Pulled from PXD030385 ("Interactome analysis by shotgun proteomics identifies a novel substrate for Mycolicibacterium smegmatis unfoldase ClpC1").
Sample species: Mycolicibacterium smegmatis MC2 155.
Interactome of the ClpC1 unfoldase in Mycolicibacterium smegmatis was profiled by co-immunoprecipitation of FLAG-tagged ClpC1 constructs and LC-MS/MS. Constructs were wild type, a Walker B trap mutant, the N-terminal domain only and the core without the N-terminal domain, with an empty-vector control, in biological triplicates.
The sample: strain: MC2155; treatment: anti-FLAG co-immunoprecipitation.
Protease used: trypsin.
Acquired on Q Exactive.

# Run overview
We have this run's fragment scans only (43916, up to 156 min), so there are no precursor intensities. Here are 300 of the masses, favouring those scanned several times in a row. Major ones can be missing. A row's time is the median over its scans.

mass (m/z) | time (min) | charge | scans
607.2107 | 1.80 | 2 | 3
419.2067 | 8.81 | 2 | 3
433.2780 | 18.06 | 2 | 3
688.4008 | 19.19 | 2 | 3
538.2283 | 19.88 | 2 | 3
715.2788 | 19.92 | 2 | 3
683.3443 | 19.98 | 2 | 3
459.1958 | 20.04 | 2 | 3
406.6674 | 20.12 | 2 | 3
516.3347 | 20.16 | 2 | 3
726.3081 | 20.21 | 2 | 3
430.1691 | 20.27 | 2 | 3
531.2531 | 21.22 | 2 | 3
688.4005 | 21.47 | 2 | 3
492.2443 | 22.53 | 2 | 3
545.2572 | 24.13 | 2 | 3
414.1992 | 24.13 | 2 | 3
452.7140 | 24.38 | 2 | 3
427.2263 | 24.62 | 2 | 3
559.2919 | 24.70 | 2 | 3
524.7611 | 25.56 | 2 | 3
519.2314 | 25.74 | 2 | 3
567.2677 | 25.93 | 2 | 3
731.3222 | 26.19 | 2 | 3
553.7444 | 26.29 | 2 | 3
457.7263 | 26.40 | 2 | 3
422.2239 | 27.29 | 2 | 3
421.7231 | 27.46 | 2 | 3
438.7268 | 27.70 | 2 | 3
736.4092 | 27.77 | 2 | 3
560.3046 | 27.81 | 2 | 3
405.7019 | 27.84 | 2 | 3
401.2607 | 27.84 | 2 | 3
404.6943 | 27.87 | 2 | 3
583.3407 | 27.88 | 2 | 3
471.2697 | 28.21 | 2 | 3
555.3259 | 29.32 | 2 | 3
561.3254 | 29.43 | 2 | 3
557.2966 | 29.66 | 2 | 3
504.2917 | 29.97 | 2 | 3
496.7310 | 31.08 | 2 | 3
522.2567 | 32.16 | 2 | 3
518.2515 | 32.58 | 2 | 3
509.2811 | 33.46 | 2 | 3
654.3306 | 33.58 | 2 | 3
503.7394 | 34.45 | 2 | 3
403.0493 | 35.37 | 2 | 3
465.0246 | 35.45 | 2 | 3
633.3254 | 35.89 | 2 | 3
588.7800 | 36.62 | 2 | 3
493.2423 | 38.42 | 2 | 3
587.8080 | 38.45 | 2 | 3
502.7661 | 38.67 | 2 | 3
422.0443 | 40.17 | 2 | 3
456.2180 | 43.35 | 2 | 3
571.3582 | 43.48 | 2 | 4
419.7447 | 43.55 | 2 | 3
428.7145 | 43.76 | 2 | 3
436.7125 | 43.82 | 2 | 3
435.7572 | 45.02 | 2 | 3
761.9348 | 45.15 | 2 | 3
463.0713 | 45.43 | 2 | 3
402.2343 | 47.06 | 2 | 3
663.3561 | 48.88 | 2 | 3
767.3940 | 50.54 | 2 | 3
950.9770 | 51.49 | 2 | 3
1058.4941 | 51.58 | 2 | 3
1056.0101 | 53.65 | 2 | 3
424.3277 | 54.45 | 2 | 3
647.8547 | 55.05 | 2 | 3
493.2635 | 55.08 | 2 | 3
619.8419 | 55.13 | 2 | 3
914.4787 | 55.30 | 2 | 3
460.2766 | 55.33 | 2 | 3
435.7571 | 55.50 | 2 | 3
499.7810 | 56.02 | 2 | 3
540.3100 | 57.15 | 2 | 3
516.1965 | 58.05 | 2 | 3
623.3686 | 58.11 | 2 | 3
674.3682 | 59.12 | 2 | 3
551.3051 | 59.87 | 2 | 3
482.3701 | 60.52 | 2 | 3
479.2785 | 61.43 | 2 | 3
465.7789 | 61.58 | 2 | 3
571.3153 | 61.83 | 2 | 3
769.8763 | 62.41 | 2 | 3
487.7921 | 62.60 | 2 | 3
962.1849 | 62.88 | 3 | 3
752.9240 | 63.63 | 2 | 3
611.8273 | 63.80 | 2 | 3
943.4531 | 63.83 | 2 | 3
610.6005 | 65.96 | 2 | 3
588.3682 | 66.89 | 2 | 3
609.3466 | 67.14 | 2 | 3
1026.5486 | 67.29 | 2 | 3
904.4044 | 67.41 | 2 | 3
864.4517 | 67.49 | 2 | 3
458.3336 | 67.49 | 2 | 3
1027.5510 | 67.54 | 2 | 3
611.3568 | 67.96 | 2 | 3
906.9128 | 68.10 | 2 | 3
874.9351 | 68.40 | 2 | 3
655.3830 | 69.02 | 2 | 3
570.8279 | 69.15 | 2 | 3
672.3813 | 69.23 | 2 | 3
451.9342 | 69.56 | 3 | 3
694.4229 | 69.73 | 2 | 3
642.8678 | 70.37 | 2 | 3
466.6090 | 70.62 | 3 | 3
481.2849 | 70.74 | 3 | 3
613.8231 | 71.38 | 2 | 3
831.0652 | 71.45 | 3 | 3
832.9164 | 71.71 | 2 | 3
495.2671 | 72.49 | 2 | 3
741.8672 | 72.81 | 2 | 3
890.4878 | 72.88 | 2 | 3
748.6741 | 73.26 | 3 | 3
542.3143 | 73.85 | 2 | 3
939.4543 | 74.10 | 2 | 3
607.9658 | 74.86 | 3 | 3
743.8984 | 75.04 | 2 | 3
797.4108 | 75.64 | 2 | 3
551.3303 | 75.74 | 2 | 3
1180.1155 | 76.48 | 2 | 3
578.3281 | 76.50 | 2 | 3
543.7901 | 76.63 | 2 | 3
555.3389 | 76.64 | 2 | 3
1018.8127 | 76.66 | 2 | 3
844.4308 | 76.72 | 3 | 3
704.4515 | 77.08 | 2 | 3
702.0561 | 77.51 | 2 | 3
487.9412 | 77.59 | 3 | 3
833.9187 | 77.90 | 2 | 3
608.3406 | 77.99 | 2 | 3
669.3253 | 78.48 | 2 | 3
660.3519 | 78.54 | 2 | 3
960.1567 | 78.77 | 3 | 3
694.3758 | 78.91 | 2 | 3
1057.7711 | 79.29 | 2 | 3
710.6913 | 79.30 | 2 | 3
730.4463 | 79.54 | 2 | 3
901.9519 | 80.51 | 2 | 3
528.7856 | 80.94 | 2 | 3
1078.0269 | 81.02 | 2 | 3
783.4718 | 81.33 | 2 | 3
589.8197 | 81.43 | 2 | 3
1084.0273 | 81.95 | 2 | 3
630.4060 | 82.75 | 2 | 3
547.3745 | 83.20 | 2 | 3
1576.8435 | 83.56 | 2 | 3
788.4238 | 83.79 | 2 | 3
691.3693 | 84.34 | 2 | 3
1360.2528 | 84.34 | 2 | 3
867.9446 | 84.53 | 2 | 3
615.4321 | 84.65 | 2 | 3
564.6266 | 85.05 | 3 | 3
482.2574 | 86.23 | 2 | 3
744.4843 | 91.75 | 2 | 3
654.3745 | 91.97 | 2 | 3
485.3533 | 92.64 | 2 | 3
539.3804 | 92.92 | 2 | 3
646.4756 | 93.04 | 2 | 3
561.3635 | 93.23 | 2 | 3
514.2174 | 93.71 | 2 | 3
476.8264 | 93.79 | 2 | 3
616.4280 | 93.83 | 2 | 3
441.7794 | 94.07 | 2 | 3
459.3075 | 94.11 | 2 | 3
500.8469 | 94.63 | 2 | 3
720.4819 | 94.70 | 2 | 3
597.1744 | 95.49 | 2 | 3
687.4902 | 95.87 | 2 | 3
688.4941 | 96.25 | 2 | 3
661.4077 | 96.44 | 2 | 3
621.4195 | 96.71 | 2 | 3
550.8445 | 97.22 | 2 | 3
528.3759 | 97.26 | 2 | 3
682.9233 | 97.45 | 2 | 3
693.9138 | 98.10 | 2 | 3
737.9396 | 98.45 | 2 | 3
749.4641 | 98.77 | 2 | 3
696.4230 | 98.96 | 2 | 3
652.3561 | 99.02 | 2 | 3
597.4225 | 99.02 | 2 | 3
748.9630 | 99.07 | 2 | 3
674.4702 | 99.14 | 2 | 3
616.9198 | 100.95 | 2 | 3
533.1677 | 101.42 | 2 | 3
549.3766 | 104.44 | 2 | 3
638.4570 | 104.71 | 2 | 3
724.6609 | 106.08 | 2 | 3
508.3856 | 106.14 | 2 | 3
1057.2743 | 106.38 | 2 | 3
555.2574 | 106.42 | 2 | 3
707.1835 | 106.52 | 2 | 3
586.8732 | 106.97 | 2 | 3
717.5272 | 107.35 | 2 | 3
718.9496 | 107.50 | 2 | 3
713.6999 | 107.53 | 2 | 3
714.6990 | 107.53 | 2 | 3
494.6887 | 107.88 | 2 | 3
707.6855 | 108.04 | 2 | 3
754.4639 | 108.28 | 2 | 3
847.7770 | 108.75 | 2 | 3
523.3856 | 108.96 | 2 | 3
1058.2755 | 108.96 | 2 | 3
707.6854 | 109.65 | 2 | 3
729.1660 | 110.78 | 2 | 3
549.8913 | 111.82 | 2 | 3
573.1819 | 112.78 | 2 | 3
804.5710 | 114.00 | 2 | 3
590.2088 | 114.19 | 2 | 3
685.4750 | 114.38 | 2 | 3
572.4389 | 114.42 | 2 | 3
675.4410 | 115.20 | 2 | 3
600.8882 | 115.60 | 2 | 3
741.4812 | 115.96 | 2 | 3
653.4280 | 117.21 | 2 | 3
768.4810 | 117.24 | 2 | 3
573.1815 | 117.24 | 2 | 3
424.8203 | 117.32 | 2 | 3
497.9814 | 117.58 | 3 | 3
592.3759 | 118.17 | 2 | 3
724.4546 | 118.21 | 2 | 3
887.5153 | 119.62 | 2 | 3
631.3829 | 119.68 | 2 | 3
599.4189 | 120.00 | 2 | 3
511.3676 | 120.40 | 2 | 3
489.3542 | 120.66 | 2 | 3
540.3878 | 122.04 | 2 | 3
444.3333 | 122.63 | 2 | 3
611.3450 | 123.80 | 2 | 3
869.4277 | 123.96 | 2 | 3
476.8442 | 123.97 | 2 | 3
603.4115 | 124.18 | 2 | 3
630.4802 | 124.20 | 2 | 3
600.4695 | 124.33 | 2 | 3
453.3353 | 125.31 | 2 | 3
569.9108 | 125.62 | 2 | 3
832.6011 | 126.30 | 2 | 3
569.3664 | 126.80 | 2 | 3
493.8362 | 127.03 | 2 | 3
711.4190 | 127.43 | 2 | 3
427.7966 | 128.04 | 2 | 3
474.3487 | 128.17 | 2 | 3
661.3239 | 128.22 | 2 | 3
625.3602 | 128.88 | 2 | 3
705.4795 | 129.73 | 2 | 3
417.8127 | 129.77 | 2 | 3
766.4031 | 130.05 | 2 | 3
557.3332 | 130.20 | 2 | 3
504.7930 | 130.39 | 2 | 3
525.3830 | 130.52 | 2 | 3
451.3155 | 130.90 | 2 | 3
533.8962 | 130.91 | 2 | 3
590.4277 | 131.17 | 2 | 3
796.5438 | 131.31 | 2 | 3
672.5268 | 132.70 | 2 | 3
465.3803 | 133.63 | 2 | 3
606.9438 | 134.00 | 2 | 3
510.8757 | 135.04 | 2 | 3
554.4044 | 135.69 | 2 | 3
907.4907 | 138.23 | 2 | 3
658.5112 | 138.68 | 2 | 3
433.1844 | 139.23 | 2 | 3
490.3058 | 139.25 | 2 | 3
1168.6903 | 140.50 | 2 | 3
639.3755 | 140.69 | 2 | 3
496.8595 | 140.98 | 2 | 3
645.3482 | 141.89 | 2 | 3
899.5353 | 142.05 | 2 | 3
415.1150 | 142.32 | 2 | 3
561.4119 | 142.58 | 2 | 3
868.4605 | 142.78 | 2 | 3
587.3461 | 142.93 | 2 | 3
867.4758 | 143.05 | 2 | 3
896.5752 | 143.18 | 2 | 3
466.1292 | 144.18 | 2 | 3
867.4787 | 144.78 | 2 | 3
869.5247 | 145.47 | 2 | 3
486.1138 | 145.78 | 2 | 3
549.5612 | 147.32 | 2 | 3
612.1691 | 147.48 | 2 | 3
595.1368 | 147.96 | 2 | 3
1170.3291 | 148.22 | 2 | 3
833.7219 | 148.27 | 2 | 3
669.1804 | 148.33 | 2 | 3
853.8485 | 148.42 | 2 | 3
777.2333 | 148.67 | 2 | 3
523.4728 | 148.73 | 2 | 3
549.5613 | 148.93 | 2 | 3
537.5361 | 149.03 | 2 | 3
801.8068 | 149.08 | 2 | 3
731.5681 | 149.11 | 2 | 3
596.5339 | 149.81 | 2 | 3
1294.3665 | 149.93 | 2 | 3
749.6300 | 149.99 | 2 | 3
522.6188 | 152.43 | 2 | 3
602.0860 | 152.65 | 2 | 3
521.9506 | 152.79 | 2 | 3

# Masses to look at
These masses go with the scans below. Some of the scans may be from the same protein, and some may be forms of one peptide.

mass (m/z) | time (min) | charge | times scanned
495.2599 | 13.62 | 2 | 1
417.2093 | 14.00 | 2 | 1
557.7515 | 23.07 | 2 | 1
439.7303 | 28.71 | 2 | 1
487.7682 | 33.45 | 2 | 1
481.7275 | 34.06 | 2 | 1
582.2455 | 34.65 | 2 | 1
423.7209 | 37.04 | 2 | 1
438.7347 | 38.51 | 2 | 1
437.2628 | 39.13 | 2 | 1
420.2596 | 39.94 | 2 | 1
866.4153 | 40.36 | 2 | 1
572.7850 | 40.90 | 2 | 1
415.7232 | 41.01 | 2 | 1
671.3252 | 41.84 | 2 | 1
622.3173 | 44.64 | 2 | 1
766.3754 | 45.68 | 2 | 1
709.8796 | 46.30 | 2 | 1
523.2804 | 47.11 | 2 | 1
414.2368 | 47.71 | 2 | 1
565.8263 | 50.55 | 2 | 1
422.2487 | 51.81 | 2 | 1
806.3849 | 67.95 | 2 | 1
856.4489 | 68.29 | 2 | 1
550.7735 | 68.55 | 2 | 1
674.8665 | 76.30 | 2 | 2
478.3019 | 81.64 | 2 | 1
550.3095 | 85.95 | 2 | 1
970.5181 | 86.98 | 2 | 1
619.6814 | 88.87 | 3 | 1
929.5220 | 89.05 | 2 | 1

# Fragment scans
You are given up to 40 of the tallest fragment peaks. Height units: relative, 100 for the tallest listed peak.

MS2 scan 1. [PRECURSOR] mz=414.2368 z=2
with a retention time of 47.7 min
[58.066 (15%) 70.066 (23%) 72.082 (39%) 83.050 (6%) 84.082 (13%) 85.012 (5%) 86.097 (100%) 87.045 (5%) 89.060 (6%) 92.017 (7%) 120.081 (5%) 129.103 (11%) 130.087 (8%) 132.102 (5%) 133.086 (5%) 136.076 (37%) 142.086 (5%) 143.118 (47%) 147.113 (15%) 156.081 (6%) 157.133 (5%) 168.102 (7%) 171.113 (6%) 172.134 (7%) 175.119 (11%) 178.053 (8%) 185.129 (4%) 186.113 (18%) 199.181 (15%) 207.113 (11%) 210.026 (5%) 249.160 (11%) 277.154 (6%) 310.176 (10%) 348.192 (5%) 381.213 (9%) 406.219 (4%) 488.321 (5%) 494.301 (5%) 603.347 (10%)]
What each peak is: 84.082 [immonium K-NH3] | 86.097 [immonium L/I] | 129.103 [y1-H2O] | 130.087 [y1-NH3] | 136.076 [immonium Y] | 143.118 [a2] | 147.113 [y1] | 157.133 [int(IA-CO)] | 171.113 [b2] | 185.129 [int(IA)] | 249.160 [int(LY-CO)] | 277.154 [int(LY)] | 310.176 [y2] | 348.192 [int(YIA)] | 381.213 [y3] | 494.301 [y4]
Assignment: GLYIAYK (almost certain)
From: Glycine/D-amino acid oxidase (MSMEG_6471, A0R696)

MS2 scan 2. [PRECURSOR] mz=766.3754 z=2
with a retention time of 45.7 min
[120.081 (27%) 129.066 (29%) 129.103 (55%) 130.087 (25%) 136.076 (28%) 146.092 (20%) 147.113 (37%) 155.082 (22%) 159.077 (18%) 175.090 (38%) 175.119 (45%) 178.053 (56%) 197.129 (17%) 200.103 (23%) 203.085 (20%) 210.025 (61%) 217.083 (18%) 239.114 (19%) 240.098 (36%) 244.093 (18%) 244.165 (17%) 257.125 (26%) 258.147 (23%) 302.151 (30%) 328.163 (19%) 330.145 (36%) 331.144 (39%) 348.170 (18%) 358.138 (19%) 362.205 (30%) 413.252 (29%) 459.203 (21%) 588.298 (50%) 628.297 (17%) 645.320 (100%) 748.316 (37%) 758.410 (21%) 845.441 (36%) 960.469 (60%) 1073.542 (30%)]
What each peak is: 129.103 [y1-H2O] | 130.087 [y1-NH3] | 147.113 [y1] | 155.082 [int(GP)] | 175.090 [a2] | 200.103 [int(AQ)] | 203.085 [b2] | 244.093 [int(EN)] | 257.125 [int(QQ)] | 258.147 [int(SLG)] | 328.163 [int(AQQ)] | 331.144 [b3] | 362.205 [y3] | 459.203 [b4] | 588.298 [y5] | 628.297 [y6-NH3] | 645.320 [y6] | 758.410 [y7] | 845.441 [y8] | 960.469 [y9] | 1073.542 [y10]
Assignment: MAQQIDSLGPENTK (almost certain)
From: Polyribonucleotide nucleotidyltransferase (pnp, A0QVQ5)

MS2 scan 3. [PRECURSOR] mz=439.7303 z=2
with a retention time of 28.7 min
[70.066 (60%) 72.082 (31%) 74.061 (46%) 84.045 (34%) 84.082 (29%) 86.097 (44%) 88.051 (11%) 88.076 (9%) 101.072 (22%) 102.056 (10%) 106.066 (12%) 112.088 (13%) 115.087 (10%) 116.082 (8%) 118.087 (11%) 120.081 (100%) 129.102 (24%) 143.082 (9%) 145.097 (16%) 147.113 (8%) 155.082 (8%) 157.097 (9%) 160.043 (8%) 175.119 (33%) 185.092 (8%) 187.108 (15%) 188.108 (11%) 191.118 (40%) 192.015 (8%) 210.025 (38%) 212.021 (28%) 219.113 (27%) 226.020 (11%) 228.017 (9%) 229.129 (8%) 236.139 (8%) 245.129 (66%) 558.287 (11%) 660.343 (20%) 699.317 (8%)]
What each peak is: 84.045 [immonium Q-NH3] | 101.072 [immonium Q] | 112.088 [immonium R-NH3] | 120.081 [immonium F] | 175.119 [y1] | 191.118 [a2] | 219.113 [b2] | 660.343 [y6]
Assignment: FAAAQSQR (highly likely)
From: Glutamine ABC transporter, glutamine-binding periplasmic protein (MSMEI_6417, I7FV77)

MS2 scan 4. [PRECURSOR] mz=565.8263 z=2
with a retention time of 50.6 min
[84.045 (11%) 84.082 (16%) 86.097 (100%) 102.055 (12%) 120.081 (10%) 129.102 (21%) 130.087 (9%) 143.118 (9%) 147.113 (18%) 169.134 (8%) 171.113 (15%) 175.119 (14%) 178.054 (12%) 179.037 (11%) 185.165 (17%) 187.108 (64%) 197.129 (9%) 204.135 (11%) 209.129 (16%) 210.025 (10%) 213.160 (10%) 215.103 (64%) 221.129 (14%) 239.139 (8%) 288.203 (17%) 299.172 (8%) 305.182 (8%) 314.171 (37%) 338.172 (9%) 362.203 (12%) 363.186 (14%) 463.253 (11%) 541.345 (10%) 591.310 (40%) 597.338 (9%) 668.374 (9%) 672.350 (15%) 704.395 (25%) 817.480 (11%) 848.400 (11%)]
What each peak is: 84.082 [immonium K-NH3] | 86.097 [immonium L/I] | 129.102 [y1-H2O] | 130.087 [y1-NH3] | 143.118 [int(LG-CO)] | 147.113 [y1] | 171.113 [int(LG)] | 185.165 [int(VL-CO)] | 187.108 [a2] | 204.135 [y2] | 213.160 [int(VL)] | 215.103 [b2] | 305.182 [y3] | 314.171 [b3] | 362.203 [y4] | 463.253 [y5] | 591.310 [y7] | 704.395 [y8] | 817.480 [y9]
Assignment: DVVLLGATGTGK (almost certain)
From: UvrABC system protein B (uvrB, A0QYX0)

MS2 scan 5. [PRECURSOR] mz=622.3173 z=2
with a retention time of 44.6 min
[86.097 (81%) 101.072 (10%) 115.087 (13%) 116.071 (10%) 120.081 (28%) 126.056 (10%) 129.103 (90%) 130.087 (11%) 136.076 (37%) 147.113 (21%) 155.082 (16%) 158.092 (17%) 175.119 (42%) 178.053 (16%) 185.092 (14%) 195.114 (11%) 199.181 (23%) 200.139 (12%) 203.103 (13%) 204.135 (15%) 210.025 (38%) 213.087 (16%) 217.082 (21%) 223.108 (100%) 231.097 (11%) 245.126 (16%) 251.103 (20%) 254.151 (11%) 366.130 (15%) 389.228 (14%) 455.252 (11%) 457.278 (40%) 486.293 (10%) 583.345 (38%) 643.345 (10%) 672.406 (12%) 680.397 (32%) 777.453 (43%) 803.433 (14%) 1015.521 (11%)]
What each peak is: 86.097 [immonium L/I] | 129.103 [y1-H2O] | 130.087 [y1-NH3] | 136.076 [immonium Y] | 147.113 [y1] | 195.114 [int(PP)] | 217.082 [int(DT)] | 223.108 [a2] | 251.103 [b2] | 366.130 [b3] | 389.228 [y7++] | 486.293 [y4] | 583.345 [y5] | 680.397 [y6] | 777.453 [y7]
Assignment: SYDTPPPPIEK (almost certain)
From: 2,3-bisphosphoglycerate-dependent phosphoglycerate mutase (gpmA, A0QR00)

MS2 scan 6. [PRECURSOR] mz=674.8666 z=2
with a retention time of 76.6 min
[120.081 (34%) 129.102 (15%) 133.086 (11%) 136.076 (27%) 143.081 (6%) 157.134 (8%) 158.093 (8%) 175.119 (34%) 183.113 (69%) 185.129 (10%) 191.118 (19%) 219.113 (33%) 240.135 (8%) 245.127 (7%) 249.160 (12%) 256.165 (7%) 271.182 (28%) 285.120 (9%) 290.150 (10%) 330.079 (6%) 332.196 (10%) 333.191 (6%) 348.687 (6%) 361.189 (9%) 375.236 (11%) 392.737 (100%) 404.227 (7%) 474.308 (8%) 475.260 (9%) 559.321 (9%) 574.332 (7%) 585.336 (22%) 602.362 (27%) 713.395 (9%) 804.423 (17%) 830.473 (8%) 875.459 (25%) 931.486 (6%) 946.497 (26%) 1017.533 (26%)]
What each peak is: 120.081 [immonium F] | 158.093 [y1-NH3] | 175.119 [y1] | 191.118 [a2] | 219.113 [b2] | 256.165 [int(AIA)] | 332.196 [b3] | 333.191 [y3] | 404.227 [y4] | 475.260 [y5] | 574.332 [y6] | 804.423 [y8] | 875.459 [y9] | 946.497 [y10] | 1017.533 [y11]
Assignment: FAIAAAETVAASAR (almost certain)
From: Magnesium chelatase (MSMEG_5512, A0R3L1)

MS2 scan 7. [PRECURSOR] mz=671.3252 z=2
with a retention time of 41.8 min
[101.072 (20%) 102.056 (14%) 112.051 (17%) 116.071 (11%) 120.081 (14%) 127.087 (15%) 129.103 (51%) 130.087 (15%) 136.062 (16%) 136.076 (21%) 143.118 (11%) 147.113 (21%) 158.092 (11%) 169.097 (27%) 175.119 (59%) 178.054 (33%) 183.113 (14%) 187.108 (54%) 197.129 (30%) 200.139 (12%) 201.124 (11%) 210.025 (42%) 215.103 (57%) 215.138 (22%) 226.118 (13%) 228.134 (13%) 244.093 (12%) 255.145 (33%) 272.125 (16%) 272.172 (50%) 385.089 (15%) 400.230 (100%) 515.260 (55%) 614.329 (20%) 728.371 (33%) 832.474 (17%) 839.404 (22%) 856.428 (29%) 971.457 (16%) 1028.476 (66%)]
What each peak is: 101.072 [immonium Q] | 158.092 [y1-NH3] | 169.097 [int(AP)] | 175.119 [y1] | 187.108 [a2] | 215.103 [b2] | 226.118 [int(GAP)] | 244.093 [int(DQ)] | 255.145 [y2-NH3] | 272.125 [int(DVG)] | 272.172 [y2] | 400.230 [y4] | 515.260 [y5] | 614.329 [y6] | 728.371 [y7] | 839.404 [y8-NH3] | 856.428 [y8] | 971.457 [y9] | 1028.476 [y10]
Assignment: VDVGDQNVDGAPR (almost certain)
From: Phenylalanine--tRNA ligase beta subunit (pheT, I7G3K9)

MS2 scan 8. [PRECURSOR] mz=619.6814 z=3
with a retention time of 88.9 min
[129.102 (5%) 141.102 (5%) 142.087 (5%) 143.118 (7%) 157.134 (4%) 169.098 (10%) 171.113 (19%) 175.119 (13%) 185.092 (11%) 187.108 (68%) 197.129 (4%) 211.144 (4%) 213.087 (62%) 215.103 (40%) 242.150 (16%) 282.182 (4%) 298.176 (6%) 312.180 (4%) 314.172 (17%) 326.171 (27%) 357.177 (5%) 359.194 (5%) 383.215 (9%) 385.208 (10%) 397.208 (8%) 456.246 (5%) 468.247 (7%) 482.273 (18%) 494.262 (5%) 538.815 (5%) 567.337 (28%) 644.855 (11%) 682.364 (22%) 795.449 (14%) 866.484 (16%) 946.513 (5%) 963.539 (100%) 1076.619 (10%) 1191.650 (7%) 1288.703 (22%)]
What each peak is: 141.102 [int(PA-CO)] | 143.118 [int(VA-CO)] | 169.098 [int(PA)] | 171.113 [int(VA)] | 175.119 [y1] | 185.092 [int(PD-CO)] | 187.108 [a2] | 211.144 [int(LP)] | 213.087 [int(PD)] | 215.103 [b2] | 242.150 [int(VAA)] | 282.182 [int(ALP)] | 312.180 [y2] | 314.172 [b3] | 326.171 [int(LPD)] | 383.215 [y3] | 385.208 [b4] | 397.208 [int(ALPD)] | 456.246 [b5] | 468.247 [int(PAIDA)] | 482.273 [y9++] | 494.262 [int(PDLPA)] | 538.815 [y10++] | 567.337 [y5] | 644.855 [y12++] | 682.364 [y6] | 795.449 [y7] | 866.484 [y8] | 946.513 [y9-NH3] | 963.539 [y9] | 1076.619 [y10] | 1191.650 [y11] | 1288.703 [y12]
Assignment: DVVAALPDLPAIDAIAHR (almost certain)
From: Magnesium chelatase (MSMEG_5512, A0R3L1)

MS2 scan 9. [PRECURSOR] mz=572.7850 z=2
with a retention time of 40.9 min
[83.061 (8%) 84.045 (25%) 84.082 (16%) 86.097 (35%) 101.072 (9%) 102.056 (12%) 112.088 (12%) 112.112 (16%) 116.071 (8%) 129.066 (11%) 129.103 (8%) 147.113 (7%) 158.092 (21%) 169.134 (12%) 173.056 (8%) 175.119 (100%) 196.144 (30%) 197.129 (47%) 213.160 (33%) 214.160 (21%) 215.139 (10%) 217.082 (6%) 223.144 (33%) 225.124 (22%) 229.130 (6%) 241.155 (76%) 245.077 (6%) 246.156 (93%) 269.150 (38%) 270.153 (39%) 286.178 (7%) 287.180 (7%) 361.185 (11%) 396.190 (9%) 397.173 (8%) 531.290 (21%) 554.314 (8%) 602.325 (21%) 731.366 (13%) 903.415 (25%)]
What each peak is: 84.045 [immonium E-H2O] | 86.097 [immonium L/I] | 101.072 [a1] | 102.056 [immonium E] | 112.088 [immonium R-NH3] | 158.092 [y1-NH3] | 173.056 [int(GD)] | 175.119 [y1] | 217.082 [int(DE-CO)] | 225.124 [b2-NH3] | 229.130 [y2-NH3] | 245.077 [int(DE)] | 246.156 [y2] | 361.185 [y3] | 396.190 [b4-H2O] | 397.173 [b4-NH3] | 531.290 [y5] | 602.325 [y6] | 731.366 [y7] | 903.415 [y9]
Assignment: QLGDEAAVDAR (almost certain)
From: von Willebrand factor type A (MSMEI_5359, I7FKG6)

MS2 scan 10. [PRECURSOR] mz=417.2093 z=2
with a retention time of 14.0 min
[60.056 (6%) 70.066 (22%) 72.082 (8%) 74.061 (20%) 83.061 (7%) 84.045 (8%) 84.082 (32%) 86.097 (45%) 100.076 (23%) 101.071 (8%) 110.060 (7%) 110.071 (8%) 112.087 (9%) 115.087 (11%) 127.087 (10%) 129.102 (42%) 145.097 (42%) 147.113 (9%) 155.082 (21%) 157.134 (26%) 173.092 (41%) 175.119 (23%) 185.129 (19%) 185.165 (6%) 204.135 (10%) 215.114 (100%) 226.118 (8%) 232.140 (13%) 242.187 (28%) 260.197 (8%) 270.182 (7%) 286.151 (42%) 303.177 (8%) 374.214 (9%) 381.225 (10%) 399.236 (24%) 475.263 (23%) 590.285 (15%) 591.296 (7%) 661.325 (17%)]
What each peak is: 74.061 [immonium T] | 84.045 [immonium Q-NH3] | 101.071 [immonium Q] | 112.087 [immonium R-NH3] | 145.097 [a2] | 155.082 [b2-H2O] | 173.092 [b2] | 175.119 [y1] | 226.118 [b3-H2O] | 286.151 [y2-NH3] | 303.177 [y2] | 374.214 [y3] | 475.263 [y4] | 590.285 [y5] | 661.325 [y6]
Assignment: ATADTAQR (almost certain)
From: Magnesium chelatase (MSMEG_5512, A0R3L1)

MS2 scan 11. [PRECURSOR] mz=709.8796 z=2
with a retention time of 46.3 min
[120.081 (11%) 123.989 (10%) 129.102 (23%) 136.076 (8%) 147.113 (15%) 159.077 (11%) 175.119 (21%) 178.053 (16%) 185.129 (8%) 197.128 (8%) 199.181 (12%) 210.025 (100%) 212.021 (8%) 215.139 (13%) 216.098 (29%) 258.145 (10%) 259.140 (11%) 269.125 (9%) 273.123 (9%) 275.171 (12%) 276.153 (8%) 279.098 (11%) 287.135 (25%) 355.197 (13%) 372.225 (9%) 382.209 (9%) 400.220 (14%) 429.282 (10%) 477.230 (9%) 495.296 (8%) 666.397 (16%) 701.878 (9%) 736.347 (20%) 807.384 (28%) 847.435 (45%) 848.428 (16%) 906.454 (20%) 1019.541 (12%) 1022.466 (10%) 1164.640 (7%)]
What each peak is: 129.102 [y1-H2O] | 147.113 [y1] | 159.077 [b2] | 216.098 [b3] | 258.145 [y3-NH3] | 259.140 [a4] | 269.125 [b4-H2O] | 275.171 [y3] | 287.135 [b4] | 372.225 [a5] | 382.209 [b5-H2O] | 400.220 [b5] | 477.230 [y5] | 495.296 [b6-H2O] | 736.347 [y8] | 807.384 [y9] | 906.454 [y10] | 1019.541 [y11]
Assignment: TGGALLVAGTTSDAGK (almost certain)
From: Cobyric acid synthase (cobQ, A0QVI7)

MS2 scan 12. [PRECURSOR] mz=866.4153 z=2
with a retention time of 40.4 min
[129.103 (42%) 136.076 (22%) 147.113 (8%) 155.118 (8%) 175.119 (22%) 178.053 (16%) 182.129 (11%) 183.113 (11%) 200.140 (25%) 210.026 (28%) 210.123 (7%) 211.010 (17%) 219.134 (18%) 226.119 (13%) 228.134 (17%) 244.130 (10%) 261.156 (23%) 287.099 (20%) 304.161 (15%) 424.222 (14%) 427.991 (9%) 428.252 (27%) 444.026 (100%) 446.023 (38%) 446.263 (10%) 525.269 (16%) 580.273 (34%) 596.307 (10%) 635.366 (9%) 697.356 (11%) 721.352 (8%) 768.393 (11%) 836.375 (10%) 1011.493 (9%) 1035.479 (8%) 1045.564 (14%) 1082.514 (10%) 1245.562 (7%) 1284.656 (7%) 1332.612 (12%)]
What each peak is: 129.103 [y1-H2O] | 136.076 [immonium Y] | 147.113 [y1] | 182.129 [b2-H2O] | 183.113 [b2-NH3] | 200.140 [b2] | 244.130 [y2-NH3] | 261.156 [y2] | 424.222 [y3] | 525.269 [y4] | 596.307 [y5] | 697.356 [y6] | 721.352 [b7] | 768.393 [y7] | 836.375 [b8] | 1011.493 [y9] | 1035.479 [b10] | 1082.514 [y10] | 1245.562 [y11] | 1332.612 [y12]
Assignment: KAAESYADQATATYNK (almost certain)
From: HBHA-like protein (MSMEG_0919, Q3I5Q7)

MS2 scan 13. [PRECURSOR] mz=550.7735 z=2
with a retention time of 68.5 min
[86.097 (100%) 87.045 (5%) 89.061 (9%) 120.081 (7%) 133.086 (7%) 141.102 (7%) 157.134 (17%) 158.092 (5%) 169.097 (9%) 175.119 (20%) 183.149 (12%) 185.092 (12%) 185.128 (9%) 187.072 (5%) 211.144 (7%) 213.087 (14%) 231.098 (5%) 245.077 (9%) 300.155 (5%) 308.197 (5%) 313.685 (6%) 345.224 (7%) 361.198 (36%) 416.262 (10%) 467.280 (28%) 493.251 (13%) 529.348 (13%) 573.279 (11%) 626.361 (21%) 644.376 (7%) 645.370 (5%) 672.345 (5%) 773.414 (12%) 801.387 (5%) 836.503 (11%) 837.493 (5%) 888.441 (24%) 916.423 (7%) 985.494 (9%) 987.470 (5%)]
What each peak is: 86.097 [immonium L/I] | 157.134 [a2] | 158.092 [y1-NH3] | 175.119 [y1] | 185.092 [int(PD-CO)] | 185.128 [b2] | 187.072 [int(AD)] | 213.087 [int(PD)] | 245.077 [int(DE)] | 300.155 [b3] | 361.198 [y2] | 573.279 [y4] | 672.345 [y5] | 801.387 [y6] | 916.423 [y7]
Assignment: IADEVPDWR (almost certain)
From: 2Fe-2S iron-sulfur cluster binding domain protein (MSMEG_1885, A0QTL3)
Apparently also in the isolation window: IPDEDLAGLR, 2+, precursor 549.79. Ions: 211.144 [b2] | 345.224 [y3] | 416.262 [y4] | 529.348 [y5] | 644.376 [y6] | 773.414 [y7] | 888.441 [y8] | 985.494 [y9]

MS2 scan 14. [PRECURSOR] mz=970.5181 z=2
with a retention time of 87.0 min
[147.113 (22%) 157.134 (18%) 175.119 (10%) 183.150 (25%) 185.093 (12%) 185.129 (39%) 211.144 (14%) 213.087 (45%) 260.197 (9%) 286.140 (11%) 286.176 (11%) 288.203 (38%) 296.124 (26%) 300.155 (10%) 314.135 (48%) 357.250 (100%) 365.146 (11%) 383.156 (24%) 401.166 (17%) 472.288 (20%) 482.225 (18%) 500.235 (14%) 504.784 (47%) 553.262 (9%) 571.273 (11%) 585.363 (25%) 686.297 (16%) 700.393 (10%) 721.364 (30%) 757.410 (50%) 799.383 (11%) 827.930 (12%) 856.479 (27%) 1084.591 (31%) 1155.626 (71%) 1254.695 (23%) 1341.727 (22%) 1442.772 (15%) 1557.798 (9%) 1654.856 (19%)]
What each peak is: 147.113 [y1] | 157.134 [a2] | 183.150 [int(PI-CO)] | 185.093 [int(PD-CO)] | 185.129 [b2] | 211.144 [int(PI)] | 213.087 [int(PD)] | 260.197 [y2] | 286.140 [int(VAD)] | 286.176 [b3] | 296.124 [int(TPD-H2O)] | 300.155 [int(ADL)] | 314.135 [int(TPD)] | 357.250 [y3] | 401.166 [int(PDTS)] | 500.235 [int(PDTSV)] | 571.273 [int(PDTSVA)] | 585.363 [y5] | 700.393 [y6] | 757.410 [y7] | 827.930 [y16++] | 856.479 [y8] | 1084.591 [y10] | 1155.626 [y11] | 1254.695 [y12] | 1341.727 [y13] | 1442.772 [y14] | 1557.798 [y15] | 1654.856 [y16]
Assignment: LATPDTSVADLVGDIDPIK (almost certain)
From: Magnesium chelatase (MSMEG_5512, A0R3L1)

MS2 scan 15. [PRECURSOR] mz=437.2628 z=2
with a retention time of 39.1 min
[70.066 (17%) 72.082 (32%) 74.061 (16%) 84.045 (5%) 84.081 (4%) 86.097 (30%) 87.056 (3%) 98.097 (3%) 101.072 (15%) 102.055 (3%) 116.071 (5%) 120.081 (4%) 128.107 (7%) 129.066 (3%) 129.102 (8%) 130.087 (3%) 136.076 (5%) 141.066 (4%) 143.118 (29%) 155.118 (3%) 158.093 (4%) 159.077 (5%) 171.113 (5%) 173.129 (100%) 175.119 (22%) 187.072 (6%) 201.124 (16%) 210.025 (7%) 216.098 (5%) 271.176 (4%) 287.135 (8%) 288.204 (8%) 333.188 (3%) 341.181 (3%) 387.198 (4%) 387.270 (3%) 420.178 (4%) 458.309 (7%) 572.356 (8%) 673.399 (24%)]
What each peak is: 72.082 [immonium V] | 74.061 [a1] | 86.097 [immonium L/I] | 87.056 [immonium N] | 143.118 [int(AV-CO)] | 158.093 [y1-NH3] | 171.113 [int(AV)] | 173.129 [a2] | 175.119 [y1] | 201.124 [b2] | 216.098 [int(TN)] | 271.176 [y2-NH3] | 287.135 [int(TNA)] | 288.204 [y2] | 387.270 [y3] | 458.309 [y4] | 572.356 [y5] | 673.399 [y6]
Assignment: TVTNAVLR (almost certain)
From: von Willebrand factor type A (MSMEI_5359, I7FKG6)

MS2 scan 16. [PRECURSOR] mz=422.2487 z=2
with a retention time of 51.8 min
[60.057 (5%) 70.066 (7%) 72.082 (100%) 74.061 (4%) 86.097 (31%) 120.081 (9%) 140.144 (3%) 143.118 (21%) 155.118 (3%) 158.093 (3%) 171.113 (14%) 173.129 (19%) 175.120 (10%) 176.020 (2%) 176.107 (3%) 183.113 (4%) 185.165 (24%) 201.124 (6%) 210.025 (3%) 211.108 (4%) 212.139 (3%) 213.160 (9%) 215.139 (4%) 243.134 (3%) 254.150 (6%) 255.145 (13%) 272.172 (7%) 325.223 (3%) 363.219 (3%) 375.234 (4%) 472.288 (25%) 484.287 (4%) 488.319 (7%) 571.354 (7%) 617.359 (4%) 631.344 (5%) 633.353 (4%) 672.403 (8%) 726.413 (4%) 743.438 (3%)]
What each peak is: 72.082 [immonium V] | 86.097 [immonium L/I] | 158.093 [y1-NH3] | 175.120 [y1] | 185.165 [a2] | 213.160 [b2] | 215.139 [int(LE-CO)] | 243.134 [int(LE)] | 484.287 [y4-H2O] | 631.344 [y5] | 726.413 [y6-H2O]
Assignment: VLEVIDR (less likely) / VLVDLER (less likely)
From: Conserved hypothetical alanine arginine proline rich protein (MSMEI_1841, I7FHM6), if the peptide is right

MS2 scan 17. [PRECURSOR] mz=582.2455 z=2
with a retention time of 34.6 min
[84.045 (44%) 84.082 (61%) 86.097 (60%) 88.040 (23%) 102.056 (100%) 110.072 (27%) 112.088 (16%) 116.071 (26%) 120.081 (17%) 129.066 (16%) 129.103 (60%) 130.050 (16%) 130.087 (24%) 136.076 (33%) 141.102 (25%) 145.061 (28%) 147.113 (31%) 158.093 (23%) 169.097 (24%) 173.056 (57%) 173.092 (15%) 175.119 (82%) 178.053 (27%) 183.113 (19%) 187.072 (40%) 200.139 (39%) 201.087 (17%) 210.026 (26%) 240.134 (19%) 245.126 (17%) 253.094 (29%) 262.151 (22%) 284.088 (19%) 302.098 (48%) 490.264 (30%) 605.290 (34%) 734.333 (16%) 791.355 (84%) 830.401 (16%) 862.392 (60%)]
What each peak is: 84.045 [immonium E-H2O] | 88.040 [a1] | 102.056 [immonium E] | 112.088 [immonium R-NH3] | 145.061 [a2] | 158.093 [y1-NH3] | 173.056 [b2] | 175.119 [y1] | 245.126 [y2-NH3] | 262.151 [y2] | 284.088 [b3-H2O] | 302.098 [b3] | 490.264 [y4] | 605.290 [y5] | 734.333 [y6] | 791.355 [y7] | 862.392 [y8]
Assignment: DGEAGEDEVSR (almost certain)
From: Ribosome-recycling factor (frr, A0QVE0)

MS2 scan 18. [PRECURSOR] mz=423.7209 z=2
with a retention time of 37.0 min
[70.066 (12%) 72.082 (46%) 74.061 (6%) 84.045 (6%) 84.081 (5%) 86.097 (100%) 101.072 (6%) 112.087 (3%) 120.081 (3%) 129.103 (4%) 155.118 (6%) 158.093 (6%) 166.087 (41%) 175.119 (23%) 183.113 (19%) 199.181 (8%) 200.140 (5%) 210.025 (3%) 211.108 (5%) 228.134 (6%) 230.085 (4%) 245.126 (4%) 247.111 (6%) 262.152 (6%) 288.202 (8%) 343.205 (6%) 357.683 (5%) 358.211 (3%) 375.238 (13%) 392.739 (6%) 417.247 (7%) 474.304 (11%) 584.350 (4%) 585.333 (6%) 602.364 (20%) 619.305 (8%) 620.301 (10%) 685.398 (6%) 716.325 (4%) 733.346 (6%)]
What each peak is: 84.045 [immonium E-H2O] | 86.097 [immonium L/I] | 112.087 [immonium R-NH3] | 158.093 [y1-NH3] | 175.119 [y1] | 200.140 [a2] | 211.108 [b2-NH3] | 228.134 [b2] | 288.202 [y2] | 417.247 [y3] | 619.305 [y5] | 716.325 [y6-NH3] | 733.346 [y6]
Assignment: LNSDELR (almost certain)
From: HBHA-like protein (MSMEG_0919, Q3I5Q7)

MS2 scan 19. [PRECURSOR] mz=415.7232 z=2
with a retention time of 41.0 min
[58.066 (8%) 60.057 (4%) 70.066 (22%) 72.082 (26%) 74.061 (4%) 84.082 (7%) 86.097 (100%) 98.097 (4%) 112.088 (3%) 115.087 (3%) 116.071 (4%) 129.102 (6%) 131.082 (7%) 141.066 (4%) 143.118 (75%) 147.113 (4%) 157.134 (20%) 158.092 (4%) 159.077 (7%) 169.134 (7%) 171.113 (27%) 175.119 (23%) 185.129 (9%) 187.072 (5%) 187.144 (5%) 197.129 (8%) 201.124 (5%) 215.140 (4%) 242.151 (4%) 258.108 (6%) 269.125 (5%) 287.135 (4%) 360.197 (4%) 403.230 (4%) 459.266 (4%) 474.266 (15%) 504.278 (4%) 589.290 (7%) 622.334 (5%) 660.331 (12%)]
What each peak is: 72.082 [immonium V] | 86.097 [immonium L/I] | 112.088 [immonium R-NH3] | 143.118 [a2] | 157.134 [int(LA-CO)] | 158.092 [y1-NH3] | 159.077 [int(AD-CO)] | 171.113 [b2] | 175.119 [y1] | 185.129 [int(LA)] | 187.072 [int(AD)] | 242.151 [b3] | 258.108 [int(ADA)] | 287.135 [y2-NH3] | 403.230 [y3] | 474.266 [y4] | 589.290 [y5] | 660.331 [y6]
Assignment: GLADAVER (almost certain)
From: Glycine/D-amino acid oxidase (MSMEG_6471, A0R696)

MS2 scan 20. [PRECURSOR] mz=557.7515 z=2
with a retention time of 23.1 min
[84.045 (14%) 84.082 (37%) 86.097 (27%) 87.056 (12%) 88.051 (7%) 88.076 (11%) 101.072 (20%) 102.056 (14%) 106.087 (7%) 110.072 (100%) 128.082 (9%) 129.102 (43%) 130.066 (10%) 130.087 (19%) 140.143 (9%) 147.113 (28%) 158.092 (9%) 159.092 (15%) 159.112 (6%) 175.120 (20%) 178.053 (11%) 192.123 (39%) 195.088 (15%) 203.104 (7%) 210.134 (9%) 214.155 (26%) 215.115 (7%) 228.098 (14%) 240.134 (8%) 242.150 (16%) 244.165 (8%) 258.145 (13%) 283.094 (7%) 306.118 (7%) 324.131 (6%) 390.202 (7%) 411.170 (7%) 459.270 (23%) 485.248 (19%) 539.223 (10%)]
What each peak is: 84.045 [immonium E-H2O] | 84.082 [immonium K-NH3] | 87.056 [immonium N] | 101.072 [immonium Q] | 102.056 [immonium E] | 110.072 [immonium H] | 129.102 [y1-H2O] | 130.087 [y1-NH3] | 147.113 [y1] | 159.092 [immonium W] | 195.088 [b2] | 258.145 [y2-H2O] | 306.118 [b3-H2O] | 324.131 [b3] | 390.202 [y3] | 539.223 [b5]
Assignment: HGESQWNEK (almost certain)
From: 2,3-bisphosphoglycerate-dependent phosphoglycerate mutase (gpmA, A0QR00)

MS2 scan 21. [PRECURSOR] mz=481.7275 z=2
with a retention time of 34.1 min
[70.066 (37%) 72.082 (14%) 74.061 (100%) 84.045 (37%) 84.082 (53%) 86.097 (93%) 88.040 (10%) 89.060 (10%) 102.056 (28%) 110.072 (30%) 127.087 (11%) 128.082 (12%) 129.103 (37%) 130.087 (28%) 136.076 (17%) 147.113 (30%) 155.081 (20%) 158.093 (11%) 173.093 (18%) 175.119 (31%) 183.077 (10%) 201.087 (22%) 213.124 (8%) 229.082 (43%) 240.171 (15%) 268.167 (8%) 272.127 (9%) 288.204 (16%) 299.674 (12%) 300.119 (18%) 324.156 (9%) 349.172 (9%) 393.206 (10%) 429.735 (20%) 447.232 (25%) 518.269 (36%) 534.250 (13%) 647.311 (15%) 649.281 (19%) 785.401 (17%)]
What each peak is: 74.061 [immonium T] | 84.045 [immonium E-H2O] | 86.097 [immonium L/I] | 88.040 [immonium D] | 102.056 [a1] | 158.093 [y1-NH3] | 173.093 [a2] | 175.119 [y1] | 183.077 [b2-H2O] | 201.087 [b2] | 534.250 [y4] | 649.281 [y5]
Assignment: EAIDETER (almost certain)
From: UvrABC system protein B (uvrB, A0QYX0)

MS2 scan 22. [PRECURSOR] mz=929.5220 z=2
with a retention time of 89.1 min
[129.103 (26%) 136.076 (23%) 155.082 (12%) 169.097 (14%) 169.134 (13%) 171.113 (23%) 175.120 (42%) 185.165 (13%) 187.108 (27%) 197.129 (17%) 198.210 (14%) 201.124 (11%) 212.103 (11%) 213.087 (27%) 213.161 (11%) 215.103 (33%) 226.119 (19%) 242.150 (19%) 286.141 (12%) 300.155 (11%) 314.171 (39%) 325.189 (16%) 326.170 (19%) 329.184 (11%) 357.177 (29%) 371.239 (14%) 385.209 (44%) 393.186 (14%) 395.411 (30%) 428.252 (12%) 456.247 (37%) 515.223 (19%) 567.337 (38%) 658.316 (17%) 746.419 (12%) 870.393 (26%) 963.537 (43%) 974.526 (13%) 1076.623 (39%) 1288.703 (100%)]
What each peak is: 169.097 [int(PA)] | 171.113 [int(VA)] | 175.120 [y1] | 187.108 [a2] | 213.087 [int(PD)] | 215.103 [b2] | 242.150 [int(VAA)] | 300.155 [int(AID)] | 314.171 [b3] | 326.170 [int(LPD)] | 385.209 [b4] | 428.252 [a5] | 456.247 [b5] | 567.337 [y5] | 963.537 [y9] | 1076.623 [y10] | 1288.703 [y12]
Assignment: DVVAALPDLPAIDAIAHR with an M+1 precursor (almost certain)
From: Magnesium chelatase (MSMEG_5512, A0R3L1)

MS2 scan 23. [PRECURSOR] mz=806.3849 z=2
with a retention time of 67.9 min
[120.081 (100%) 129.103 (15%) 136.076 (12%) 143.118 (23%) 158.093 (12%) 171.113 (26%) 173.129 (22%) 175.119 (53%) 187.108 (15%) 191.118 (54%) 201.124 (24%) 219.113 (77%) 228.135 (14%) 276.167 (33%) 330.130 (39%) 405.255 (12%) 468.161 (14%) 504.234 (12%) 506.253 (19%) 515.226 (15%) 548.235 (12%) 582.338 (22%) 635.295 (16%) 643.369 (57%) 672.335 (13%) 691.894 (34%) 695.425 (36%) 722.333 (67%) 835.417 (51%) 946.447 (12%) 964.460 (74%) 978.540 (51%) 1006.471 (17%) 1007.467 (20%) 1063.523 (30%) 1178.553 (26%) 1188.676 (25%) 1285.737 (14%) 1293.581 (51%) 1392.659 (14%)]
What each peak is: 120.081 [immonium F] | 143.118 [int(AV-CO)] | 158.093 [y1-NH3] | 171.113 [int(AV)] | 173.129 [int(IS-CO)] | 175.119 [y1] | 191.118 [a2] | 201.124 [int(IS)] | 219.113 [b2] | 276.167 [y2] | 330.130 [int(VDD)] | 506.253 [y4] | 548.235 [b5] | 635.295 [y5] | 722.333 [y6] | 835.417 [y7] | 946.447 [y8-H2O] | 964.460 [y8] | 1063.523 [y9] | 1178.553 [y10] | 1293.581 [y11] | 1392.659 [y12]
Assignment: FAVDDVEISETETR with an M+1 precursor (almost certain)
From: von Willebrand factor type A (MSMEI_5359, I7FKG6)

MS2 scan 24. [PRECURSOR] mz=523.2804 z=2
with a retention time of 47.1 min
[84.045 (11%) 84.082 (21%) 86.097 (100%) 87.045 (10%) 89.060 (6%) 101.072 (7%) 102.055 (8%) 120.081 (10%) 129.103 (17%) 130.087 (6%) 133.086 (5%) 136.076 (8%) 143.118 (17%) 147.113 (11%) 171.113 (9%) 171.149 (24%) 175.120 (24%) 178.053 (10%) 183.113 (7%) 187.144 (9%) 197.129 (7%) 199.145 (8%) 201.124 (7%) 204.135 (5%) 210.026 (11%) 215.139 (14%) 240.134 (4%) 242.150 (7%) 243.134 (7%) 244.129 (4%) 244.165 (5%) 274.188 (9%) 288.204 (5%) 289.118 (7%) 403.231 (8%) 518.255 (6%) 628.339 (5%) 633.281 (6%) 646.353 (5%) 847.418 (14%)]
What each peak is: 84.045 [immonium E-H2O] | 86.097 [immonium L/I] | 102.055 [immonium E] | 171.149 [a2] | 175.120 [y1] | 183.113 [int(VT-H2O)] | 187.144 [int(TL-CO)] | 197.129 [int(TL-H2O)] | 199.145 [b2] | 201.124 [int(VT)] | 215.139 [int(TL)] | 403.231 [y3] | 518.255 [y4] | 633.281 [y5] | 847.418 [y7]
Assignment: VVTLDDVER (almost certain)
From: Phenylalanine--tRNA ligase beta subunit (pheT, I7G3K9)

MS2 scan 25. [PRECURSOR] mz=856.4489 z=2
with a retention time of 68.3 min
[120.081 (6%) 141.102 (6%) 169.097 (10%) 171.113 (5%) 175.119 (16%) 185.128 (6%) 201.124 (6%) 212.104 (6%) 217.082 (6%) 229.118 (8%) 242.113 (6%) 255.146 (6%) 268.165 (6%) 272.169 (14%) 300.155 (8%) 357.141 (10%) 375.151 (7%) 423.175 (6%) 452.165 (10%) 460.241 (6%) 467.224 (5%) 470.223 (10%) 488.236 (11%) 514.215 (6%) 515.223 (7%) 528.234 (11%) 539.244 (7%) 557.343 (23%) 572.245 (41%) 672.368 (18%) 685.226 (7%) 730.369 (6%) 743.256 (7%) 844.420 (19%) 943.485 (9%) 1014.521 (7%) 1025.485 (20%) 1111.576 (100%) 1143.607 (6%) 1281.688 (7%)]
What each peak is: 141.102 [int(PA-CO)] | 169.097 [int(PA)] | 171.113 [int(GL)] | 175.119 [y1] | 201.124 [a2] | 217.082 [int(DT)] | 229.118 [b2] | 255.146 [y2-NH3] | 268.165 [int(GLP)] | 272.169 [y2] | 375.151 [int(DTTG)] | 460.241 [a5] | 470.223 [b5-H2O] | 488.236 [b5] | 557.343 [y5] | 672.368 [y6] | 844.420 [y8] | 943.485 [y9] | 1014.521 [y10] | 1111.576 [y11] | 1281.688 [y13]
Assignment: IDTTGLPAVGDDATIPR (almost certain)
From: Signal recognition particle receptor FtsY (ftsY, I7G6I1)

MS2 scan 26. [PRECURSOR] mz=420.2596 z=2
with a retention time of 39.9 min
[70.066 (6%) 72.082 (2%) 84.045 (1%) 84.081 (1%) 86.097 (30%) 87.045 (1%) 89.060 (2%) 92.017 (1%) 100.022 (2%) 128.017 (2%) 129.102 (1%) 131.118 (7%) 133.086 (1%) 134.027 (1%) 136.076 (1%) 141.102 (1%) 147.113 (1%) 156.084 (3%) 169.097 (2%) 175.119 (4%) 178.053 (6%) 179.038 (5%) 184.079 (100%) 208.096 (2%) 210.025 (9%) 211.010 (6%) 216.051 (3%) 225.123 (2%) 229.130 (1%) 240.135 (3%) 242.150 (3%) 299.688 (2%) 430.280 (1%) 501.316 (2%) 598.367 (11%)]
What each peak is: 70.066 [immonium P] | 84.045 [immonium Q-NH3] | 86.097 [immonium L/I] | 175.119 [y1] | 225.123 [b2-NH3] | 229.130 [y2-NH3] | 240.135 [int(PAA)] | 242.150 [b2] | 299.688 [y6++] | 430.280 [y4] | 501.316 [y5] | 598.367 [y6]
Assignment: IQPAALAR (highly likely)
From: Glycine/D-amino acid oxidase (MSMEG_6471, A0R696)

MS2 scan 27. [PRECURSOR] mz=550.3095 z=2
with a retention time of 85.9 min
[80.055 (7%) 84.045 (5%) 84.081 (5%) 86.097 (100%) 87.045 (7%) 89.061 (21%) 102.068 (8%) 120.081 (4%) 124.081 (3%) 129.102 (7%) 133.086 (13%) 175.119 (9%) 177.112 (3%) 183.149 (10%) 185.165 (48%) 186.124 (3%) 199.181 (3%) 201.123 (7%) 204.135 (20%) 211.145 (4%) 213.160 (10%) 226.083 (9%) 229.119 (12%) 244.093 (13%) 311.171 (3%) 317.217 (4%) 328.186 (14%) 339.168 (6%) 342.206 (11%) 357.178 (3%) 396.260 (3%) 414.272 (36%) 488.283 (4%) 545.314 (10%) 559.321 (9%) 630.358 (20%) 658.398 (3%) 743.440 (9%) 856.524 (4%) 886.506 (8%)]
What each peak is: 84.045 [immonium E-H2O] | 86.097 [immonium L/I] | 175.119 [y1] | 226.083 [b2-H2O] | 244.093 [b2] | 339.168 [b3-H2O] | 357.178 [b3] | 488.283 [y4] | 559.321 [y5] | 630.358 [y6] | 743.440 [y7] | 856.524 [y8]
Assignment: ENLLAALAER (almost certain)
From: Magnesium chelatase (MSMEG_5512, A0R3L1)
Apparently also in the isolation window: VIDLIMPIGK, 2+, precursor 549.83. Ions: 204.135 [y2] | 213.160 [b2] | 317.217 [y3] | 328.186 [b3] | 414.272 [y4] | 545.314 [y5] | 658.398 [y6] | 886.506 [y8]

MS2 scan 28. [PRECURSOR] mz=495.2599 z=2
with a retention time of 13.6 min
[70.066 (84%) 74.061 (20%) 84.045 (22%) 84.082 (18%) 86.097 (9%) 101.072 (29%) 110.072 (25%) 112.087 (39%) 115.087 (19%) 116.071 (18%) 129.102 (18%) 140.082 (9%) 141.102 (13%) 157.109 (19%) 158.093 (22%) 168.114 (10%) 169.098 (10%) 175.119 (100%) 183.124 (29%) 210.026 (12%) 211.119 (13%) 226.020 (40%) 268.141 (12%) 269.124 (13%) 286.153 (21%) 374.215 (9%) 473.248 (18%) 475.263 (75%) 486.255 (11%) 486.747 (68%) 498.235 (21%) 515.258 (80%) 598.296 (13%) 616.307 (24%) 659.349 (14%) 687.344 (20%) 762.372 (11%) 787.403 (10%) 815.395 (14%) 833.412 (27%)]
Compared with scan 10, the neutral mass is about 156.10 Da heavier. The peaks in common include that scan's y1, y3 and y4.
What each peak is: 74.061 [immonium T] | 84.045 [immonium Q-NH3] | 101.072 [immonium Q] | 112.087 [immonium R-NH3] | 157.109 [y1-H2O] | 158.093 [y1-NH3] | 175.119 [y1] | 211.119 [b2-NH3] | 286.153 [y2-NH3] | 374.215 [y3] | 475.263 [y4] | 486.255 [prec-H2O++] | 486.747 [prec-NH3++] | 498.235 [b5-NH3] | 515.258 [b5] | 598.296 [b6-H2O] | 616.307 [b6] | 659.349 [a7] | 687.344 [b7] | 762.372 [y7] | 787.403 [a8] | 815.395 [b8] | 833.412 [y8]
Assignment: RATADTAQR (almost certain)
From: Magnesium chelatase (MSMEG_5512, A0R3L1)

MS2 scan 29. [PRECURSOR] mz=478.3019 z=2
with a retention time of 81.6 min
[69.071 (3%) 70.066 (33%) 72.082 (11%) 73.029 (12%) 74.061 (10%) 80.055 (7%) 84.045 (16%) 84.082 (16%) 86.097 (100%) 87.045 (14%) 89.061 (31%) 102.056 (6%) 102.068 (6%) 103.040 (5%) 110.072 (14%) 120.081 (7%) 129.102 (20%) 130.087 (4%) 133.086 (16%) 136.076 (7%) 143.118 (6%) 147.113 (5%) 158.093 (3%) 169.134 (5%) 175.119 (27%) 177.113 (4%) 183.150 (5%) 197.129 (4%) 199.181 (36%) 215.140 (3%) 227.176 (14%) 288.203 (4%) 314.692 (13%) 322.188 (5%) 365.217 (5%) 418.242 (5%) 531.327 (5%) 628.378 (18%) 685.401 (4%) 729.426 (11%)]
What each peak is: 70.066 [immonium P] | 74.061 [immonium T] | 84.082 [immonium K-NH3] | 86.097 [immonium L/I] | 158.093 [y1-NH3] | 175.119 [y1] | 197.129 [int(IT-H2O)] | 199.181 [a2] | 215.140 [int(IT)] | 227.176 [b2] | 314.692 [y5++] | 365.217 [y6++] | 418.242 [y3] | 531.327 [y4] | 628.378 [y5] | 729.426 [y6]
Assignment: IITPLKDR (almost certain)
From: Magnesium chelatase (MSMEG_5512, A0R3L1)

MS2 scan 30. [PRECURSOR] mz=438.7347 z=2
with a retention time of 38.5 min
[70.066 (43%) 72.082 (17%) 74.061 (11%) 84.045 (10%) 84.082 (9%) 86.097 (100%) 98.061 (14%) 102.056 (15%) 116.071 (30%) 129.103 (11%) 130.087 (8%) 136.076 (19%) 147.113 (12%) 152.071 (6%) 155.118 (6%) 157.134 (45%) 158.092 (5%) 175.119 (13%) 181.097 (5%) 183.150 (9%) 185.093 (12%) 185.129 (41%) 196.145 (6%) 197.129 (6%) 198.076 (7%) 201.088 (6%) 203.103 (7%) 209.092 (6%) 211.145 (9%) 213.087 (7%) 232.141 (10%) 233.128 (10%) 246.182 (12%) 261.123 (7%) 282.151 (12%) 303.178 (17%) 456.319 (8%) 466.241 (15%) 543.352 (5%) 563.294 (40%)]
What each peak is: 70.066 [immonium P] | 84.045 [immonium E-H2O] | 86.097 [immonium L/I] | 102.056 [immonium E] | 136.076 [immonium Y] | 157.134 [a2] | 158.092 [y1-NH3] | 175.119 [y1] | 185.129 [b2] | 201.088 [int(AE)] | 232.141 [y2] | 233.128 [int(PY-CO)] | 261.123 [int(PY)] | 282.151 [y5++] | 303.178 [y3] | 466.241 [y4] | 563.294 [y5]
Assignment: LAEPYAGR (almost certain)
From: Polyribonucleotide nucleotidyltransferase (pnp, A0QVQ5)

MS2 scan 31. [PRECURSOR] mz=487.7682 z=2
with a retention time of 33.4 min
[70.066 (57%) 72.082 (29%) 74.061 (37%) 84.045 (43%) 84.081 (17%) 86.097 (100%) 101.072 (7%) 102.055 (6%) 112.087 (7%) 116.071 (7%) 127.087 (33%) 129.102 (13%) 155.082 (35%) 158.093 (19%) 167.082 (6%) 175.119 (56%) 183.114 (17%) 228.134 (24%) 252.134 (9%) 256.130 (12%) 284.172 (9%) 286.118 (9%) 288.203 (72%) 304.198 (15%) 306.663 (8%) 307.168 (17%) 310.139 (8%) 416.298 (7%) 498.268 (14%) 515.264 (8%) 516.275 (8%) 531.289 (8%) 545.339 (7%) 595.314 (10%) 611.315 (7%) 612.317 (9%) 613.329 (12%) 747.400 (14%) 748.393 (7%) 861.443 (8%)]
Against scan 18, the neutral mass is about 128.09 Da heavier. The peaks in common include that scan's b2. Moved by the same mass: scan 18's y2 to 416.298 (y3 here), y3 to 545.339 (y4 here), y5 to 747.400 (y6 here), y6 to 861.443 (y7 here).
What each peak is: 84.045 [immonium E-H2O] | 84.081 [immonium K-NH3] | 86.097 [immonium L/I] | 102.055 [immonium E] | 112.087 [immonium R-NH3] | 129.102 [y1-H2O] | 228.134 [b2] | 416.298 [y3] | 545.339 [y4] | 747.400 [y6] | 861.443 [y7]
Assignment: LNSDELRK (almost certain)
From: HBHA-like protein (MSMEG_0919, Q3I5Q7)

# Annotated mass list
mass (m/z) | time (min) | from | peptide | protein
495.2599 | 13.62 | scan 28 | RATADTAQR | Magnesium chelatase (A0R3L1)
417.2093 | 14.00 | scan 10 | ATADTAQR | Magnesium chelatase (A0R3L1)
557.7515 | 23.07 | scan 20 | HGESQWNEK | gpmA
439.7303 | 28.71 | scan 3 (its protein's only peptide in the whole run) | FAAAQSQR | Glutamine ABC transporter, glutamine-binding periplasmic protein (I7FV77) (rests on one peptide)
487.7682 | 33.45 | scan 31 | LNSDELRK | HBHA-like protein (Q3I5Q7)
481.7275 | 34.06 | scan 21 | EAIDETER | uvrB
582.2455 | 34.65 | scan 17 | DGEAGEDEVSR | frr
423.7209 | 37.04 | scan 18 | LNSDELR | HBHA-like protein (Q3I5Q7)
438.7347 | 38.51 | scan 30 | LAEPYAGR | pnp
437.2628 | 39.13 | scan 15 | TVTNAVLR | von Willebrand factor type A (I7FKG6)
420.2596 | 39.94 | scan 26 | IQPAALAR | Glycine/D-amino acid oxidase (A0R696)
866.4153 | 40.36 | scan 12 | KAAESYADQATATYNK | HBHA-like protein (Q3I5Q7)
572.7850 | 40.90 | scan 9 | QLGDEAAVDAR | von Willebrand factor type A (I7FKG6)
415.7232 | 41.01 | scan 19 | GLADAVER | Glycine/D-amino acid oxidase (A0R696)
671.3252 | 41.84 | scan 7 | VDVGDQNVDGAPR | pheT
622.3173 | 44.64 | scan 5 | SYDTPPPPIEK | gpmA
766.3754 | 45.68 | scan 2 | MAQQIDSLGPENTK | pnp
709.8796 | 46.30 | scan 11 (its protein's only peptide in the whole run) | TGGALLVAGTTSDAGK | cobQ (rests on one peptide)
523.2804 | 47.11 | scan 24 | VVTLDDVER | pheT
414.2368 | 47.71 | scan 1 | GLYIAYK | Glycine/D-amino acid oxidase (A0R696)
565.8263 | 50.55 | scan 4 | DVVLLGATGTGK | uvrB
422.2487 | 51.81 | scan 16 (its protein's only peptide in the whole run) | VLEVIDR (only a guess) | Conserved hypothetical alanine arginine proline rich protein (I7FHM6), if the peptide is right (rests on one peptide)
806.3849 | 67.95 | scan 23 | FAVDDVEISETETR with an M+1 precursor | von Willebrand factor type A (I7FKG6)
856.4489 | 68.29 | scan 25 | IDTTGLPAVGDDATIPR | ftsY
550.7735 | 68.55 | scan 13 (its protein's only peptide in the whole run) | IADEVPDWR | 2Fe-2S iron-sulfur cluster binding domain protein (A0QTL3) (rests on one peptide)
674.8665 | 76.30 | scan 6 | FAIAAAETVAASAR | Magnesium chelatase (A0R3L1)
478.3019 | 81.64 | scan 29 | IITPLKDR | Magnesium chelatase (A0R3L1)
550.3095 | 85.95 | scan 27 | ENLLAALAER | Magnesium chelatase (A0R3L1)
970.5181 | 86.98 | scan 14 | LATPDTSVADLVGDIDPIK | Magnesium chelatase (A0R3L1)
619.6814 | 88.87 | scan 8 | DVVAALPDLPAIDAIAHR | Magnesium chelatase (A0R3L1)
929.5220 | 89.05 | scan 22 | DVVAALPDLPAIDAIAHR with an M+1 precursor | Magnesium chelatase (A0R3L1)

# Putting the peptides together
- Scans 1, 19 and 26: 3 peptides of Glycine/D-amino acid oxidase (MSMEG_6471, A0R696). These scans cover residues 206-221 and 445-451 of its 479 residues.
- Scans 2 and 30: 2 peptides of Polyribonucleotide nucleotidyltransferase (pnp, A0QVQ5). These scans cover residues 314-321 and 393-406 of its 763 residues.
- Scans 4 and 21: 2 peptides of UvrABC system protein B (uvrB, A0QYX0). These scans cover residues 74-85 and 602-609 of its 736 residues.
- Scans 5 and 20: 2 peptides of 2,3-bisphosphoglycerate-dependent phosphoglycerate mutase (gpmA, A0QR00). These scans cover residues 9-17 and 116-126 of its 247 residues.
- Scans 6, 8, 10, 14, 22, 27, 28 and 29: 7 peptides of Magnesium chelatase (MSMEG_5512, A0R3L1). These scans cover residues 31-40, 139-157, 238-245, 306-319, 368-376 and 406-423 of its 461 residues.
- Scans 7 and 24: 2 peptides of Phenylalanine--tRNA ligase beta subunit (pheT, I7G3K9). These scans cover residues 73-85 and 298-306 of its 832 residues.
- Scans 9, 15 and 23: 3 peptides of von Willebrand factor type A (MSMEI_5359, I7FKG6). These scans cover residues 344-354, 437-444 and 457-470 of its 666 residues.
- Scans 12, 18 and 31: 3 peptides of HBHA-like protein (MSMEG_0919, Q3I5Q7). These scans cover residues 77-84 and 93-108 of its 232 residues.